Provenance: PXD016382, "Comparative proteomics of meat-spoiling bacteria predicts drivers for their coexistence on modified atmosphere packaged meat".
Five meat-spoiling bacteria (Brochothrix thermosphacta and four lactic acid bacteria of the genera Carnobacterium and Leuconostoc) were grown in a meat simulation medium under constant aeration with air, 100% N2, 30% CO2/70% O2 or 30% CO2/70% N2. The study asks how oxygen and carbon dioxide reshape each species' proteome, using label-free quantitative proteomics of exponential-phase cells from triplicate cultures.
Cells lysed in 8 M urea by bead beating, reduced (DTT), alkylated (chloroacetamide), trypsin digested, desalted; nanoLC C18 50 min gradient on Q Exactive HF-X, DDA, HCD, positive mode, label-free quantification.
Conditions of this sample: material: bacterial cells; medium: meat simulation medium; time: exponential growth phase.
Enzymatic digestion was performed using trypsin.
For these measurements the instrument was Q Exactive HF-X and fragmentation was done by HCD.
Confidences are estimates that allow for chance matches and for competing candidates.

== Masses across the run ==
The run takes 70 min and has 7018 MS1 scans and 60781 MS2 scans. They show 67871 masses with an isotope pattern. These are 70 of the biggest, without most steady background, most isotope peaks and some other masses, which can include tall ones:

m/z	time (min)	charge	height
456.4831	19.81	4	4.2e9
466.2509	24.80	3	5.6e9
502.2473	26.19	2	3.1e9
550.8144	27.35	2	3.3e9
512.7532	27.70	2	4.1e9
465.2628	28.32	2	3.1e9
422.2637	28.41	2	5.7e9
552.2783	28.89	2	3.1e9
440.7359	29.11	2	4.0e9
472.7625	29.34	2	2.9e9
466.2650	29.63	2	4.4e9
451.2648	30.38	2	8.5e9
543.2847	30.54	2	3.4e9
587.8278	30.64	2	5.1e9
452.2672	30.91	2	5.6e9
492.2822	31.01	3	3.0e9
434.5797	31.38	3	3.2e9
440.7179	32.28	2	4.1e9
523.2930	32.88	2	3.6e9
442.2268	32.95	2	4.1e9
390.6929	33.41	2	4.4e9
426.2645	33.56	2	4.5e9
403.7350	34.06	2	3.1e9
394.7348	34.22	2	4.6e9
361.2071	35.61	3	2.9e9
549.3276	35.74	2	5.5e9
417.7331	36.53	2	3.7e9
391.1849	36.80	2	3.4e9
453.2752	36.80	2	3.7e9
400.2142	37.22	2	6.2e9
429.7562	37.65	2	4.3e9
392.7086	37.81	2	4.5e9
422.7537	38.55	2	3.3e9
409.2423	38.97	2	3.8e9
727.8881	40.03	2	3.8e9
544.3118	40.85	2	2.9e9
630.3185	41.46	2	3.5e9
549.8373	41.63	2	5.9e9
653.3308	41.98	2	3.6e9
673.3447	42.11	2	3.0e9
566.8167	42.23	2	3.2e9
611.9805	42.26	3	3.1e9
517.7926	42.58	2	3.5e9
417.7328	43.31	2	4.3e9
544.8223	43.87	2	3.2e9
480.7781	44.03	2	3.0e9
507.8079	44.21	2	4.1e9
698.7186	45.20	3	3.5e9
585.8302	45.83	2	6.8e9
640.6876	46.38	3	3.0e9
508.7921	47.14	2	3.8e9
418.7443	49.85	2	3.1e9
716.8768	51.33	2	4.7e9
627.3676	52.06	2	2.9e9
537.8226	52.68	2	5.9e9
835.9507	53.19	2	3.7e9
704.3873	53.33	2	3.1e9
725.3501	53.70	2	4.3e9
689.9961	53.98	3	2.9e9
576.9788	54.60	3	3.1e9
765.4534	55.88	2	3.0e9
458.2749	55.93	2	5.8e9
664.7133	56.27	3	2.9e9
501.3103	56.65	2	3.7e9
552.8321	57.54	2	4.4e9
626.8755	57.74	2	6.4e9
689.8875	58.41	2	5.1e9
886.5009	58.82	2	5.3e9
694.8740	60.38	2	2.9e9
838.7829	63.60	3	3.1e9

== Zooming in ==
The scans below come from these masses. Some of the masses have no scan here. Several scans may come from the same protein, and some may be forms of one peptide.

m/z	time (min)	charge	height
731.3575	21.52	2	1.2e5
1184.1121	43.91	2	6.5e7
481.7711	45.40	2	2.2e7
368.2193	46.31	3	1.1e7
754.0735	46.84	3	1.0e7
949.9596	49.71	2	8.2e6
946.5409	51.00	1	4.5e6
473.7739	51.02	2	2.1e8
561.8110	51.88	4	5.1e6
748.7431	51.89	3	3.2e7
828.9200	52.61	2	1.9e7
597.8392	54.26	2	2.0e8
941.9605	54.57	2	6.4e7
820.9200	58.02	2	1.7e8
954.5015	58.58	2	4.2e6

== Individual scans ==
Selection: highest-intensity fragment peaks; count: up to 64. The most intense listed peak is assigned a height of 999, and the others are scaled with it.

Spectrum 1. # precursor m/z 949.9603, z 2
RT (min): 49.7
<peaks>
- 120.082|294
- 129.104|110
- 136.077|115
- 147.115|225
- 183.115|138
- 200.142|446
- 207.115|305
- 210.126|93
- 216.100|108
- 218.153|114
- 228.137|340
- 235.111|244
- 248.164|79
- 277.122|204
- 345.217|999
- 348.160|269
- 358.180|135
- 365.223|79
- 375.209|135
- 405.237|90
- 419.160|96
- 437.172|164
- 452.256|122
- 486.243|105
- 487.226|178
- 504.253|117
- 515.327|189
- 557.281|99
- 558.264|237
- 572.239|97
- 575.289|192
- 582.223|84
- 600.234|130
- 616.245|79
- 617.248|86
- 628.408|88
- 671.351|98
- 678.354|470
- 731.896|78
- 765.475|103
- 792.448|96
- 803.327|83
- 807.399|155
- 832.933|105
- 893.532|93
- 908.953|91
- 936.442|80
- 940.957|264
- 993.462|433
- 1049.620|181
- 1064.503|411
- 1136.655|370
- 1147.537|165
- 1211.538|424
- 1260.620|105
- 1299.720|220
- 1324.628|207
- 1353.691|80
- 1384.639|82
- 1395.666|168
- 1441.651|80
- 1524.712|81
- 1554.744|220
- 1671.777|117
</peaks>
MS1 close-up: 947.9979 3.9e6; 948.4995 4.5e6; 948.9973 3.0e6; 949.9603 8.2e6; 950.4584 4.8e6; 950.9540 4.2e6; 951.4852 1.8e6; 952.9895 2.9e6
Identified fragments: 147.12 (y1 +K); 218.15 (y2 +A); 365.22 (y3 +F); 452.26 (y4 +S); 678.35 (y6 +PE); 807.40 (y7 +E); 936.44 (y8 +E); 993.46 (y9 +G); 1064.50 (y10 +A); 1211.54 (y11 +M[Oxidation]); 1324.63 (y12 +I); 1395.67 (y13 +A); 1524.71 (y14 +E); 1671.78 (y15 +F); 228.14 (b2 +QV); 375.21 (b3 +F); 504.25 (b4 +E); 575.29 (b5 +A); 129.10 (y1-H2O); 1147.54 (y11-CH4SO); 1260.62 (y12-CH4SO); 210.13 (b2-H2O); 358.18 (b3-NH3); 486.24 (b4-H2O); 487.23 (b4-NH3); 557.28 (b5-H2O); 558.26 (b5-NH3); 671.35 (b6-NH3); 200.14 (a2); 940.96 (precursor-H2O²⁺); 277.12 (int. FE); 348.16 (int. FEA); 120.08 (imm F)
Putative peptide: QVFEAIM[Oxidation]AGEEPESFAK (99%)
From: Aspartyl/glutamyl-tRNA(Asn/Gln) amidotransferase subunit B (gatB, A0AB35G1J9)
Looks chimeric with: SFSDYYSGVQHIGIPTK/2 at m/z 949.98, with 235.11 (b2); 248.16 (y2); 345.22 (y3); 437.17 (b4); 515.33 (y5); 600.23 (b5); 628.41 (y6); 765.48 (y7); 893.53 (y8); 1049.62 (y10); 1136.66 (y11); 1299.72 (y12); 1384.64 (b12); 1441.65 (b13); 1554.74 (b14)

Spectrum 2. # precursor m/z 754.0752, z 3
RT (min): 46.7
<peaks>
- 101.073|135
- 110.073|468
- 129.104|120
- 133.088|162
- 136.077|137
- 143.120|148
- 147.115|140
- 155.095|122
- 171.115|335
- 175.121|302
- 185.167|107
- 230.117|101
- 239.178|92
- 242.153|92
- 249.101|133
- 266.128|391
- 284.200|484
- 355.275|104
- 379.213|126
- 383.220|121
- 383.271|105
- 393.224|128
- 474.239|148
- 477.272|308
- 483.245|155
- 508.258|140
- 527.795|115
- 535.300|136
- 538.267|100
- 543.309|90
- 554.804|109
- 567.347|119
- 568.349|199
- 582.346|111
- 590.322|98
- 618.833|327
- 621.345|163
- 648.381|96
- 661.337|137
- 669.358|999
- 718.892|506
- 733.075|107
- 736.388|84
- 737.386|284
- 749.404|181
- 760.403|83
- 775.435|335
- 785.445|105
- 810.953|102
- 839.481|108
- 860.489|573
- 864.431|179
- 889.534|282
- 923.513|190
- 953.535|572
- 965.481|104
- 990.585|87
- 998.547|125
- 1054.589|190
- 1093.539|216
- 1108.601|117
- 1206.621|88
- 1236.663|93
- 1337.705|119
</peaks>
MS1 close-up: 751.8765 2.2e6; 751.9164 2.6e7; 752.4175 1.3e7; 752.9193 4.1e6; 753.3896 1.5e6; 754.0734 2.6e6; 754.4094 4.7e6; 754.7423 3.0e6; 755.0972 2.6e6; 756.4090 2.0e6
Identified fragments: 147.12 (y1 +K); 535.30 (y5); 648.38 (y6 +L); 785.45 (y7 +H); 393.22 (y7²⁺); 953.54 (y9 +PA); 477.27 (y9²⁺); 1054.59 (y10 +T); 527.80 (y10²⁺); 266.13 (b2 +HQ); 379.21 (b3 +I); 508.26 (b4 +E); 621.35 (b5 +L); 749.40 (b6 +Q); 864.43 (b7 +D); 965.48 (b8 +T); 483.25 (b8²⁺); 1093.54 (b9 +Q); 1206.62 (b10 +L); 129.10 (y1-H2O); 889.53 (y9-CH4SO); 990.59 (y10-CH4SO); 249.10 (b2-NH3); 474.24 (b8-H2O²⁺); 538.27 (b9-H2O²⁺); 242.15 (int. LAG); 101.07 (imm Q); 110.07 (imm H)
Putative peptide: HQIELQDTQLTPAHLAGM[Oxidation]IK (99%)
From: Aspartyl/glutamyl-tRNA(Asn/Gln) amidotransferase subunit B (gatB, A0AB35G1J9)

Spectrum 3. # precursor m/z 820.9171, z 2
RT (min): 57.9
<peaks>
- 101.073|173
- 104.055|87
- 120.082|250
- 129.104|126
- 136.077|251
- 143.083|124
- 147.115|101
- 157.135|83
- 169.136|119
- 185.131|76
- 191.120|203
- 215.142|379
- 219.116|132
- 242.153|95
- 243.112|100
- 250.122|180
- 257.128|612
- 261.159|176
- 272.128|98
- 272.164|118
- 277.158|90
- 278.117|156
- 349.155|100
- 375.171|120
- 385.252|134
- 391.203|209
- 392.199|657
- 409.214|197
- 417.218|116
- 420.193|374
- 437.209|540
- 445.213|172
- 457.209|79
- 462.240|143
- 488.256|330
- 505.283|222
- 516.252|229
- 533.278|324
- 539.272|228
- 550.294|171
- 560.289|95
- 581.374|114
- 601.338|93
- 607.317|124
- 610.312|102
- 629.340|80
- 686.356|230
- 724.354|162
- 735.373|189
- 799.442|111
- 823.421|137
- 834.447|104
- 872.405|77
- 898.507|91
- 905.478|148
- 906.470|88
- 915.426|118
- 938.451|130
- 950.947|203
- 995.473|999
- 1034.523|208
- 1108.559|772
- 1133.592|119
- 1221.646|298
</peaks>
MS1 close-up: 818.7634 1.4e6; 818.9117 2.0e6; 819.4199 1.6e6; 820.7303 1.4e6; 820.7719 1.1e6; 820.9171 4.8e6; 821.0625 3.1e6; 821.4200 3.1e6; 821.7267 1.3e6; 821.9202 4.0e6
Identified fragments: 147.12 (y1 +K); 261.16 (y2 +N); 392.20 (y3 +M); 539.27 (y4 +F); 610.31 (y5 +A); 724.35 (y6 +N); 823.42 (y7 +V); 938.45 (y8 +D); 995.47 (y9 +G); 1108.56 (y10 +I); 1221.65 (y11 +L); 143.08 (b2 +AA); 257.13 (b3 +N); 420.19 (b4 +Y); 533.28 (b5 +L); 129.10 (y1-H2O); 375.17 (y3-NH3); 516.25 (b5-NH3); 629.34 (b6-NH3); 686.36 (b7-NH3); 505.28 (a5); 250.12 (int. NY-CO); 272.13 (int. GDV); 277.16 (int. YL); 278.12 (int. NY); 349.16 (int. ANY); 391.20 (int. NYL); 462.24 (int. ANYL); 104.06 (imm M); 120.08 (imm F); 136.08 (imm Y)
Putative peptide: AANYLIGDVNAFMNK (99%)
From: Aspartyl/glutamyl-tRNA(Asn/Gln) amidotransferase subunit B (gatB, A0AB35G1J9)
Looks chimeric with: AFQNVASFDDTMVEAVSDETRK/3 at m/z 820.72, with 219.12 (b2); 560.29 (b5); 735.37 (y6); 834.45 (y7); 905.48 (y8); 1034.52 (y9); 1133.59 (y10)

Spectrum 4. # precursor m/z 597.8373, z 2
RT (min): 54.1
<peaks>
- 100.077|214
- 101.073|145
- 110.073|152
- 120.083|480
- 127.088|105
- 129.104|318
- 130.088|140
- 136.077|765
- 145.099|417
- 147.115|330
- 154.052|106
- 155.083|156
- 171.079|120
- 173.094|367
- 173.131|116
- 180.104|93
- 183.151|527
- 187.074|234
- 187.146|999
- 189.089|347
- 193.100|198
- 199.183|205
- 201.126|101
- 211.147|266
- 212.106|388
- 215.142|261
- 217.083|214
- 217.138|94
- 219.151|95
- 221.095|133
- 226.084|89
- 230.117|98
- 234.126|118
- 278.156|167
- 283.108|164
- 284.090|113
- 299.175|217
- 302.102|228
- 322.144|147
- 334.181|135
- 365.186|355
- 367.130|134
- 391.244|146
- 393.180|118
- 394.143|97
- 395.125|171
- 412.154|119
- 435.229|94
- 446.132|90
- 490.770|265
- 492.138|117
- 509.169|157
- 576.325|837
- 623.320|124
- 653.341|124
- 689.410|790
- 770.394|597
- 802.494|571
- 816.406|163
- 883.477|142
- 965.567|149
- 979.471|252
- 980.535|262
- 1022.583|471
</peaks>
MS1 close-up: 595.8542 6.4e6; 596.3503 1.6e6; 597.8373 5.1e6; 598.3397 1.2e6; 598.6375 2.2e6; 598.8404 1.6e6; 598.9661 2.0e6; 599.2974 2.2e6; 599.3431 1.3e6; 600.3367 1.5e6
Identified fragments: 147.12 (y1 +K); 278.16 (y2 +M); 391.24 (y3 +L); 576.33 (y5 +GQ); 689.41 (y6 +I); 802.49 (y7 +L); 965.57 (y8 +Y); 1022.58 (y9 +G); 173.09 (b2 +AT); 230.12 (b3 +G); 393.18 (b4 +Y); 129.10 (y1-H2O); 130.09 (y1-NH3); 155.08 (b2-H2O); 212.11 (b3-H2O); 145.10 (a2); 365.19 (a4); 299.18 (int. IGQ); 322.14 (int. TGY); 334.18 (int. GYL); 435.23 (int. TGYL); 101.07 (imm Q); 136.08 (imm Y)
Putative peptide: ATGYLIGQLMK (99%)
From: Aspartyl/glutamyl-tRNA(Asn/Gln) amidotransferase subunit B (gatB, A0AB35G1J9)

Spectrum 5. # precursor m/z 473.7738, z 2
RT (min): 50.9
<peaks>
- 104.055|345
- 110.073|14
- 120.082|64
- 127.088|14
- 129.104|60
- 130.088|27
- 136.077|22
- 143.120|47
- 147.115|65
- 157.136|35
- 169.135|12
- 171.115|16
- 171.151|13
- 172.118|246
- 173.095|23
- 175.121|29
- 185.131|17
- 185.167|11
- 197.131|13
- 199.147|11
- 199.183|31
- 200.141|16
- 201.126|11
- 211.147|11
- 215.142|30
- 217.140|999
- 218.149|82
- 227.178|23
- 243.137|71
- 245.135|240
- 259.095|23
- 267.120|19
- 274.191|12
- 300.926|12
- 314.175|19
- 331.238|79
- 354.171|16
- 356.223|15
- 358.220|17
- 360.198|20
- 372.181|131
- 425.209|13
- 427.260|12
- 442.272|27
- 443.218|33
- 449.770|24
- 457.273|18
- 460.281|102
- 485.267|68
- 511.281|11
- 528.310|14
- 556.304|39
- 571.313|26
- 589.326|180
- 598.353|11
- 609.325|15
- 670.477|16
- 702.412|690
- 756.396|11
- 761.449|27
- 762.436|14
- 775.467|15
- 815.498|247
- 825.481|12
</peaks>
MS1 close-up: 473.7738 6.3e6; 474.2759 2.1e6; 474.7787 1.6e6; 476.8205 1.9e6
Identified fragments: 147.12 (y1 +K); 331.24 (y3 +LA); 460.28 (y4 +E); 589.33 (y5 +E); 702.41 (y6 +L); 815.50 (y7 +L); 245.14 (b2 +ML); 358.22 (b3 +L); 129.10 (y1-H2O); 130.09 (y1-NH3); 200.14 (y2-H2O); 201.13 (y2-NH3); 442.27 (y4-H2O); 571.31 (y5-H2O); 217.14 (a2); 157.14 (int. LA-CO); 185.13 (int. LA); 199.18 (int. LL-CO); 215.14 (int. LE-CO); 227.18 (int. LL); 243.14 (int. LE); 259.10 (int. EE); 314.18 (int. ELA); 354.17 (int. LEE-H2O); 356.22 (int. LLE); 372.18 (int. LEE); 443.22 (int. EELA); 485.27 (int. LLEE); 104.06 (imm M)
Putative peptide: MLLEELAK (99%)
From: Aspartyl/glutamyl-tRNA(Asn/Gln) amidotransferase subunit B (gatB, A0AB35G1J9)

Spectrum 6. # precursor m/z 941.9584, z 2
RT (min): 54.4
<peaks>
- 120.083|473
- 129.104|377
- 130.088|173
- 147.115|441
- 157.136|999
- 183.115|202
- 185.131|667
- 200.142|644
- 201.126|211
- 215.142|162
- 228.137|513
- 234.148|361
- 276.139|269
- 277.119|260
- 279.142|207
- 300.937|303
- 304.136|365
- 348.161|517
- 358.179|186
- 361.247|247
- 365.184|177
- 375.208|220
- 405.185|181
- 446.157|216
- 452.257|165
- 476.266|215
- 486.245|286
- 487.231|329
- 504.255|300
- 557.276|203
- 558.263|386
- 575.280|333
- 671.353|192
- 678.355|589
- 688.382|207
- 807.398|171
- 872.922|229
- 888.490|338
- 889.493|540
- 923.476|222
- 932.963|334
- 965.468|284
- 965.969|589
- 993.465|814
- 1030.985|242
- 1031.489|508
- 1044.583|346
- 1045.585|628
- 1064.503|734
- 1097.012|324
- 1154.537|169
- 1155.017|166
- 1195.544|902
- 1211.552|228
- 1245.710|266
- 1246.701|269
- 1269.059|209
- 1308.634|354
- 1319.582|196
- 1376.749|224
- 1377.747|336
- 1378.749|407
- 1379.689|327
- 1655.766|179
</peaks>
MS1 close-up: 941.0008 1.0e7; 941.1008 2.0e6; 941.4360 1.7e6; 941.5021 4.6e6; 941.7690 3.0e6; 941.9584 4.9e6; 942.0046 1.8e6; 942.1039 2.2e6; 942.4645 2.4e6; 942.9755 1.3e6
Compared with scan 1, the neutral mass is about 16.00 Da lighter. The peaks in common include that scan's b3, b4, y1, y4, y6, y7, y9 and y10. Shifted by that mass: scan 1's y11 to 1195.54, y12 to 1308.63.
Identified fragments: 147.12 (y1 +K); 452.26 (y4 +SFA); 678.36 (y6 +PE); 807.40 (y7 +E); 993.47 (y9 +GE); 1064.50 (y10 +A); 1195.54 (y11 +M); 1308.63 (y12 +I); 228.14 (b2 +QV); 375.21 (b3 +F); 504.26 (b4 +E); 688.38 (b6 +AI); 129.10 (y1-H2O); 130.09 (y1-NH3); 201.13 (y2-NH3); 358.18 (b3-NH3); 486.25 (b4-H2O); 557.28 (b5-H2O); 558.26 (b5-NH3); 671.35 (b6-NH3); 200.14 (a2); 932.96 (precursor-H2O²⁺); 348.16 (int. FEA); 120.08 (imm F)
Putative peptide: QVFEAIMAGEEPESFAK (99%)
From: Aspartyl/glutamyl-tRNA(Asn/Gln) amidotransferase subunit B (gatB, A0AB35G1J9)

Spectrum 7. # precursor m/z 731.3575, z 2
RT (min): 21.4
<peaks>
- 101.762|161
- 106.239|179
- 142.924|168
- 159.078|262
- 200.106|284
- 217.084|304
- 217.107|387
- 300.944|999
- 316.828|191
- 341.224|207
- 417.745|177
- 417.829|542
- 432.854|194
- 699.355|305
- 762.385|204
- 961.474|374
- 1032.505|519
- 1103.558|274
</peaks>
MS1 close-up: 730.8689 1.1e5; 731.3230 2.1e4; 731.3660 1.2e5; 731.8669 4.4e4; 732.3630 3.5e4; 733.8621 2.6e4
Identified fragments: no assignments
Putative peptide: unidentified

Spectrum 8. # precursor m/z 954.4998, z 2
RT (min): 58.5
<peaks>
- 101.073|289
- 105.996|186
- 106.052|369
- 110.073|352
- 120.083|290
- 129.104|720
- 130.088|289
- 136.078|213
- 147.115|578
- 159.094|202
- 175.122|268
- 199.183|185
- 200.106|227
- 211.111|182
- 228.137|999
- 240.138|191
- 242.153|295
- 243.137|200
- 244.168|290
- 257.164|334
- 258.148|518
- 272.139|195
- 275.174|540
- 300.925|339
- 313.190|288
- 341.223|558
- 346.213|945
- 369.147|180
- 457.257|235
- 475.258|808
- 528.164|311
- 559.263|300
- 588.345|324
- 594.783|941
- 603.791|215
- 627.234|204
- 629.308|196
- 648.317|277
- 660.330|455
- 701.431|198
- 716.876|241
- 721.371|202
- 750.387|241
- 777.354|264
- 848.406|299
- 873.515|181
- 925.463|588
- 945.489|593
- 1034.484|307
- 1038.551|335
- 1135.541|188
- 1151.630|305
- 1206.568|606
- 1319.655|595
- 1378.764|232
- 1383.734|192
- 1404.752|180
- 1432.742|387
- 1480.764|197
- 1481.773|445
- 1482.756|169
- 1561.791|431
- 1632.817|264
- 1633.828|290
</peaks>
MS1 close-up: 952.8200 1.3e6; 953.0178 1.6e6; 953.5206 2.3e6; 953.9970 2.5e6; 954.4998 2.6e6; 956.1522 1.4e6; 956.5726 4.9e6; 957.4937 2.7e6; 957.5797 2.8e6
Identified fragments: no assignments
Putative peptide: no confident match

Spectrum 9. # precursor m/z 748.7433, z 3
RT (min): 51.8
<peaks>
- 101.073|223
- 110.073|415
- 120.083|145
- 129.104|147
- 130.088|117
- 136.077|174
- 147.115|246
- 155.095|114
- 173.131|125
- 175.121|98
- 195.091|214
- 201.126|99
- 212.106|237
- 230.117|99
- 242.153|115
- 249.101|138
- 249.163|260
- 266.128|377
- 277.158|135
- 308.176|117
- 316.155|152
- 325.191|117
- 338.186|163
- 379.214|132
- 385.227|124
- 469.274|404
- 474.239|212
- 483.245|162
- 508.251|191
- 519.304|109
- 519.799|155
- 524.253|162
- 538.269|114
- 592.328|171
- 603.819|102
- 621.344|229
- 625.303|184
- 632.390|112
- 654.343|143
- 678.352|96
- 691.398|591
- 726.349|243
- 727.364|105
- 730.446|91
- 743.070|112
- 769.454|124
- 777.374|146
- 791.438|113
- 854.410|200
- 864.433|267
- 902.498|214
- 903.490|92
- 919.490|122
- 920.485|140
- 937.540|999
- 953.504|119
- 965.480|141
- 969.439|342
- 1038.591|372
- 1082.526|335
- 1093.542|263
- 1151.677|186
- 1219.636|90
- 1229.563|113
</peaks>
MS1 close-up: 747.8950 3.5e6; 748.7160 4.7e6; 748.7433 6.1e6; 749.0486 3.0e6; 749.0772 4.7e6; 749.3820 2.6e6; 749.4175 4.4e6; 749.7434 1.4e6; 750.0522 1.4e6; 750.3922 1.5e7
Against scan 2, this peptide measures about 16.00 Da lighter. Recurring here: that scan's b2, b3, b5, b7, b8, b8²⁺, b9 and y1. Shifted by that mass, divided by the ion's charge: that scan's y5 to 519.30, y6 to 632.39, y7 to 769.45, y7²⁺ to 385.23, y9 to 937.54.
Identified fragments: 147.12 (y1 +K); 519.30 (y5); 632.39 (y6 +L); 769.45 (y7 +H); 385.23 (y7²⁺); 937.54 (y9 +PA); 469.27 (y9²⁺); 1038.59 (y10 +T); 519.80 (y10²⁺); 1151.68 (y11 +L); 266.13 (b2 +HQ); 379.21 (b3 +I); 621.34 (b5 +EL); 864.43 (b7 +QD); 965.48 (b8 +T); 483.25 (b8²⁺); 1093.54 (b9 +Q); 603.82 (b10²⁺ +L); 654.34 (b11²⁺ +T); 129.10 (y1-H2O); 130.09 (y1-NH3); 249.10 (b2-NH3); 474.24 (b8-H2O²⁺); 538.27 (b9-H2O²⁺); 743.07 (precursor-NH3³⁺); 212.11 (int. TQ-H2O); 230.12 (int. TQ); 242.15 (int. QI); 101.07 (imm Q); 110.07 (imm H)
Putative peptide: HQIELQDTQLTPAHLAGMIK (99%)
From: Aspartyl/glutamyl-tRNA(Asn/Gln) amidotransferase subunit B (gatB, A0AB35G1J9)
Looks chimeric with: GHIGLNVPNIM[Oxidation]LDQTTGEYR/3 at m/z 748.72, with 175.12 (y1); 195.09 (b2); 308.18 (b3); 338.19 (y2); 524.25 (y4); 592.33 (b6); 625.30 (y5); 691.40 (b7); 726.35 (y6); 854.41 (y7); 902.50 (b9); 969.44 (y8); 1082.53 (y9); 1229.56 (y10)

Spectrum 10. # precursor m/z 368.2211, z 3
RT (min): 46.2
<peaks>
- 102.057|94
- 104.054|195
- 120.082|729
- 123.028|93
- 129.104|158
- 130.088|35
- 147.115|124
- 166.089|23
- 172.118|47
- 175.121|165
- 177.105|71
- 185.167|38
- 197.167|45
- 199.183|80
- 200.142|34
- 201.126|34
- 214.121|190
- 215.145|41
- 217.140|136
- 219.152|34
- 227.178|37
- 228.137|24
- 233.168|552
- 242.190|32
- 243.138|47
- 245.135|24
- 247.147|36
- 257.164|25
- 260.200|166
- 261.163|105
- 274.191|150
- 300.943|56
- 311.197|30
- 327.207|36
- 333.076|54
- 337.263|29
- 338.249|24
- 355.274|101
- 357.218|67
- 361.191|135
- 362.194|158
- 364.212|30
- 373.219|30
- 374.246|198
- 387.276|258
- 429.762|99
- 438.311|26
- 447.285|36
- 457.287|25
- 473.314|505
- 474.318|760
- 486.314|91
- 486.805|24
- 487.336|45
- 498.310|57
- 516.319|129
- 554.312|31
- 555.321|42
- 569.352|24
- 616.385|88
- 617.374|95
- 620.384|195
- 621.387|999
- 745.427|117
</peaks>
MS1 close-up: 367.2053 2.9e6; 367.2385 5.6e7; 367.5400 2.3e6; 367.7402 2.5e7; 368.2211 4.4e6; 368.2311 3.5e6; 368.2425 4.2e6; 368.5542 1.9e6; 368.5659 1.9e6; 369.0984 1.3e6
Relative to scan 5, this peptide measures about 156.11 Da heavier. Shared peaks include scan 5's b2. Moved by the same mass: that scan's y3 to 487.34 (y4 here), y4 to 616.39 (y5 here), y5 to 745.43 (y6 here).
Identified fragments: 175.12 (y1 +R); 487.34 (y4 +LAK); 616.39 (y5 +E); 745.43 (y6 +E); 373.22 (y6²⁺); 429.76 (y7²⁺ +L); 245.14 (b2 +ML); 364.21 (y6-H2O²⁺); 217.14 (a2); 102.06 (imm E); 104.05 (imm M)
Putative peptide: MLLEELAKR (85%)
From: Aspartyl/glutamyl-tRNA(Asn/Gln) amidotransferase subunit B (gatB, A0AB35G1J9)

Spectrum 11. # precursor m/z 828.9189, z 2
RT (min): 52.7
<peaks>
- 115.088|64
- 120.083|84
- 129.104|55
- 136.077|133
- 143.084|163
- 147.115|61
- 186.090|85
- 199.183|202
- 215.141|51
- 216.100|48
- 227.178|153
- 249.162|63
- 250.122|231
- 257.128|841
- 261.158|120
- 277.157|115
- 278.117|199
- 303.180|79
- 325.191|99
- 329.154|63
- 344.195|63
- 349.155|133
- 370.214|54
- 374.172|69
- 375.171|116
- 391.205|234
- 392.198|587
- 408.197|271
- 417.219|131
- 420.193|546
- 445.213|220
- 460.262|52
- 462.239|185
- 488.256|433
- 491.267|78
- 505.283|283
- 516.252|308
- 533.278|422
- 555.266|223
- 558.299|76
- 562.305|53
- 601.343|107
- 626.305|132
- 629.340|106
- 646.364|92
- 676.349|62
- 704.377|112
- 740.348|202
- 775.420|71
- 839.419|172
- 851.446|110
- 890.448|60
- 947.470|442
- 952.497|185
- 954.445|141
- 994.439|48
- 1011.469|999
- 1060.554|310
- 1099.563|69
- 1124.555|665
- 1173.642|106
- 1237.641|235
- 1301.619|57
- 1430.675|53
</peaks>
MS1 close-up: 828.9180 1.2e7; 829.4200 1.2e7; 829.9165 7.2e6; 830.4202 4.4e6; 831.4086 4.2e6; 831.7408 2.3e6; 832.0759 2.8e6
Relative to scan 3, this peptide measures about 16.00 Da heavier. The peaks in common include scan 3's b2, b3, b4, b5, y1 and y2. Shifted by that mass: that scan's y3 to 408.20, y4 to 555.27, y5 to 626.31, y6 to 740.35, y7 to 839.42.
Identified fragments: 147.12 (y1 +K); 261.16 (y2 +N); 408.20 (y3 +M[Oxidation]); 555.27 (y4 +F); 626.31 (y5 +A); 740.35 (y6 +N); 839.42 (y7 +V); 954.45 (y8 +D); 1011.47 (y9 +G); 1124.56 (y10 +I); 1237.64 (y11 +L); 143.08 (b2 +AA); 257.13 (b3 +N); 420.19 (b4 +Y); 533.28 (b5 +L); 646.36 (b6 +I); 129.10 (y1-H2O); 344.20 (y3-CH4SO); 491.27 (y4-CH4SO); 562.31 (y5-CH4SO); 676.35 (y6-CH4SO); 775.42 (y7-CH4SO); 890.45 (y8-CH4SO); 947.47 (y9-CH4SO); 994.44 (y9-NH3); 1060.55 (y10-CH4SO); 1173.64 (y11-CH4SO); 516.25 (b5-NH3); 629.34 (b6-NH3); 115.09 (a2); 392.20 (a4); 505.28 (a5); 186.09 (int. AN); 199.18 (int. LI-CO); 227.18 (int. LI); 249.16 (int. YL-CO); 250.12 (int. NY-CO); 277.16 (int. YL); 278.12 (int. NY); 349.16 (int. ANY); 391.21 (int. NYL); 462.24 (int. ANYL); 120.08 (imm F); 136.08 (imm Y)
Putative peptide: AANYLIGDVNAFM[Oxidation]NK (99%)
From: Aspartyl/glutamyl-tRNA(Asn/Gln) amidotransferase subunit B (gatB, A0AB35G1J9)

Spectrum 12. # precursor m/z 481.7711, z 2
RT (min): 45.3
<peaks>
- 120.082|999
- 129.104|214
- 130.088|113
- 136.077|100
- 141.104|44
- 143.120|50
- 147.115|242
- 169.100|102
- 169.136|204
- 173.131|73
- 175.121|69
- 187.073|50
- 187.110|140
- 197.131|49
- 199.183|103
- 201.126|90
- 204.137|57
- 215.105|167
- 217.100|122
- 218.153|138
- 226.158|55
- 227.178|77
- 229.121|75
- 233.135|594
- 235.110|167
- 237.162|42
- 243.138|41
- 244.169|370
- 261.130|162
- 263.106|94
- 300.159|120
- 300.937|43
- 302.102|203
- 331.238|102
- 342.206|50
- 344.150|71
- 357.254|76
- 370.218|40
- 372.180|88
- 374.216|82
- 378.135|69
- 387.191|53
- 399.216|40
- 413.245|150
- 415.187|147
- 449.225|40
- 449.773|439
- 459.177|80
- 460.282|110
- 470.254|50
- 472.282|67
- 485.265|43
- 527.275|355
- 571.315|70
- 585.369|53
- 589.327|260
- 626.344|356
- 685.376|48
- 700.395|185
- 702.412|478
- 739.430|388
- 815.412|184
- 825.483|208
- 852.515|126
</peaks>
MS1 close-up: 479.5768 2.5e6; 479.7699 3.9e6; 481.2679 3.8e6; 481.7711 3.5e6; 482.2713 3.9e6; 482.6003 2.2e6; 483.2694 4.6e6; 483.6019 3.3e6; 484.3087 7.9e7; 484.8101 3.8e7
Compared with scan 5, the neutral mass is about 15.99 Da heavier. Recurring here: that scan's y1, y3, y4, y5 and y6. Moved by the same mass: that scan's b2 to 261.13, b3 to 374.22.
Identified fragments: 147.12 (y1 +K); 218.15 (y2 +A); 331.24 (y3 +L); 460.28 (y4 +E); 589.33 (y5 +E); 702.41 (y6 +L); 261.13 (b2 +M[Oxidation]L); 374.22 (b3 +L); 129.10 (y1-H2O); 130.09 (y1-NH3); 201.13 (y2-NH3); 571.32 (y5-H2O); 197.13 (b2-CH4SO); 233.14 (a2); 449.77 (precursor-CH4SO²⁺); 372.18 (int. LEE); 485.27 (int. LLEE)
Putative peptide: M[Oxidation]LLEELAK (99%)
From: Aspartyl/glutamyl-tRNA(Asn/Gln) amidotransferase subunit B (gatB, A0AB35G1J9)
Looks chimeric with: FDDIDLPK/2 at m/z 481.75, with 244.17 (y2); 263.11 (b2); 357.25 (y3); 378.14 (b3); 472.28 (y4); 585.37 (y5); 700.40 (y6)

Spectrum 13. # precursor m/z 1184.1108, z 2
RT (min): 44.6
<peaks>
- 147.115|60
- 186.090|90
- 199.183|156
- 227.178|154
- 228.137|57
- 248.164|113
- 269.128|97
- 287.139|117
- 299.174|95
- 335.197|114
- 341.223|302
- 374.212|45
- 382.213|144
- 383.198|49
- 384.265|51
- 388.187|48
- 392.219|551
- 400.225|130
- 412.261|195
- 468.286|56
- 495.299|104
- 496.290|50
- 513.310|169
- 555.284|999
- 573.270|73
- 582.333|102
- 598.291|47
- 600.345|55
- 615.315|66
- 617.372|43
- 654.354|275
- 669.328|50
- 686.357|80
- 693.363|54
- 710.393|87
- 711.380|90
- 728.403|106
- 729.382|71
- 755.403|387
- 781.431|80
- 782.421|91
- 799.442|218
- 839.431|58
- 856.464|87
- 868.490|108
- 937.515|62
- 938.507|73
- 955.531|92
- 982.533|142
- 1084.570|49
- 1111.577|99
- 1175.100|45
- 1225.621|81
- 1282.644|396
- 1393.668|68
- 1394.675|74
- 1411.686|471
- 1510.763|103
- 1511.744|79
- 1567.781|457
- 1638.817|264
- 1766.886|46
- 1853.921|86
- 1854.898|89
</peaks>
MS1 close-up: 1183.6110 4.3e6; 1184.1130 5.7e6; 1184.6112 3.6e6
Identified fragments: no assignments
Putative peptide: no reliable match

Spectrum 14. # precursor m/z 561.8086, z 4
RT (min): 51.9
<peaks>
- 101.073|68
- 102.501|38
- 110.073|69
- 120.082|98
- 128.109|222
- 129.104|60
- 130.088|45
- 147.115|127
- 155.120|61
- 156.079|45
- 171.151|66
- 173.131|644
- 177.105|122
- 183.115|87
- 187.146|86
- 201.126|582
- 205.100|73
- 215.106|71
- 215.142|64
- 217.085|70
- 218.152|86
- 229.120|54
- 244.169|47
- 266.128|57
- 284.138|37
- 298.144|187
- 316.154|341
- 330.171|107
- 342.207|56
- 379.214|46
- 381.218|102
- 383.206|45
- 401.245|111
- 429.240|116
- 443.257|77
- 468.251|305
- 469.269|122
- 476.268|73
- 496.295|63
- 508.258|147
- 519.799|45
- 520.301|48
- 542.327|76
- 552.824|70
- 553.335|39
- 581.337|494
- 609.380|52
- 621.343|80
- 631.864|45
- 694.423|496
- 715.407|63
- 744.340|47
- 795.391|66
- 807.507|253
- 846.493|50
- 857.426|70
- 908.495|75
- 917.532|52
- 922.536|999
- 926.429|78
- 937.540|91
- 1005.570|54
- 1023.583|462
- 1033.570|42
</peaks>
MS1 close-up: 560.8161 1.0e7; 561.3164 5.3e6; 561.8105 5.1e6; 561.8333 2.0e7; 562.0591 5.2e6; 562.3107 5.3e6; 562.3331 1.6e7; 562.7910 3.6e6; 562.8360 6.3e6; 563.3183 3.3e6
The same neutral mass as scan 9, in a different charge state and at about the same time. The peaks in common include that scan's b2, b3, b5, y1, y9, y9²⁺ and y10²⁺.
Identified fragments: 147.12 (y1 +K); 937.54 (y9); 469.27 (y9²⁺); 519.80 (y10²⁺ +T); 266.13 (b2 +HQ); 379.21 (b3 +I); 508.26 (b4 +E); 621.34 (b5 +L); 129.10 (y1-H2O); 130.09 (y1-NH3); 631.86 (y12-NH3²⁺); 101.07 (imm Q); 110.07 (imm H); 520.30 (y10²⁺+i)
Putative peptide: HQIELQDTQLTPAHLAGMIK (90%)
From: Aspartyl/glutamyl-tRNA(Asn/Gln) amidotransferase subunit B (gatB, A0AB35G1J9)
Looks chimeric with: VTDLLLSYAK/2 at m/z 561.83, with 201.13 (b2); 218.15 (y2); 316.15 (b3); 381.22 (y3); 429.24 (b4); 468.25 (y4); 542.33 (b5); 581.34 (y5); 694.42 (y6); 807.51 (y7); 922.54 (y8); 1023.58 (y9)

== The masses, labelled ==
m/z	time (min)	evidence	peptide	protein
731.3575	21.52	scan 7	no label	-
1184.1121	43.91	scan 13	no label	-
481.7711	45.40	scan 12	M[Oxidation]LLEELAK	gatB
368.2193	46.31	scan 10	MLLEELAKR	gatB
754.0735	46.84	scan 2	HQIELQDTQLTPAHLAGM[Oxidation]IK	gatB
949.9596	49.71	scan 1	QVFEAIM[Oxidation]AGEEPESFAK	gatB
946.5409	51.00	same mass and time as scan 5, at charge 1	MLLEELAK	gatB
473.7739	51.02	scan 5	MLLEELAK	gatB
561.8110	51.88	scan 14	HQIELQDTQLTPAHLAGMIK	gatB
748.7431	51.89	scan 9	HQIELQDTQLTPAHLAGMIK	gatB
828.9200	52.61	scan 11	AANYLIGDVNAFM[Oxidation]NK	gatB
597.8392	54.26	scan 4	ATGYLIGQLMK	gatB
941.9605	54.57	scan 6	QVFEAIMAGEEPESFAK	gatB
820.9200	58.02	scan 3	AANYLIGDVNAFMNK	gatB
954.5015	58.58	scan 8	no label	-

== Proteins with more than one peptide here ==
- Scans 1, 2, 3, 4, 5, 6, 9, 10, 11, 12 and 14: 6 peptides of Aspartyl/glutamyl-tRNA(Asn/Gln) amidotransferase subunit B (gatB, A0AB35G1J9). These scans cover residues 345-379, 393-409, 447-457 and 471-479 of its 479 residues.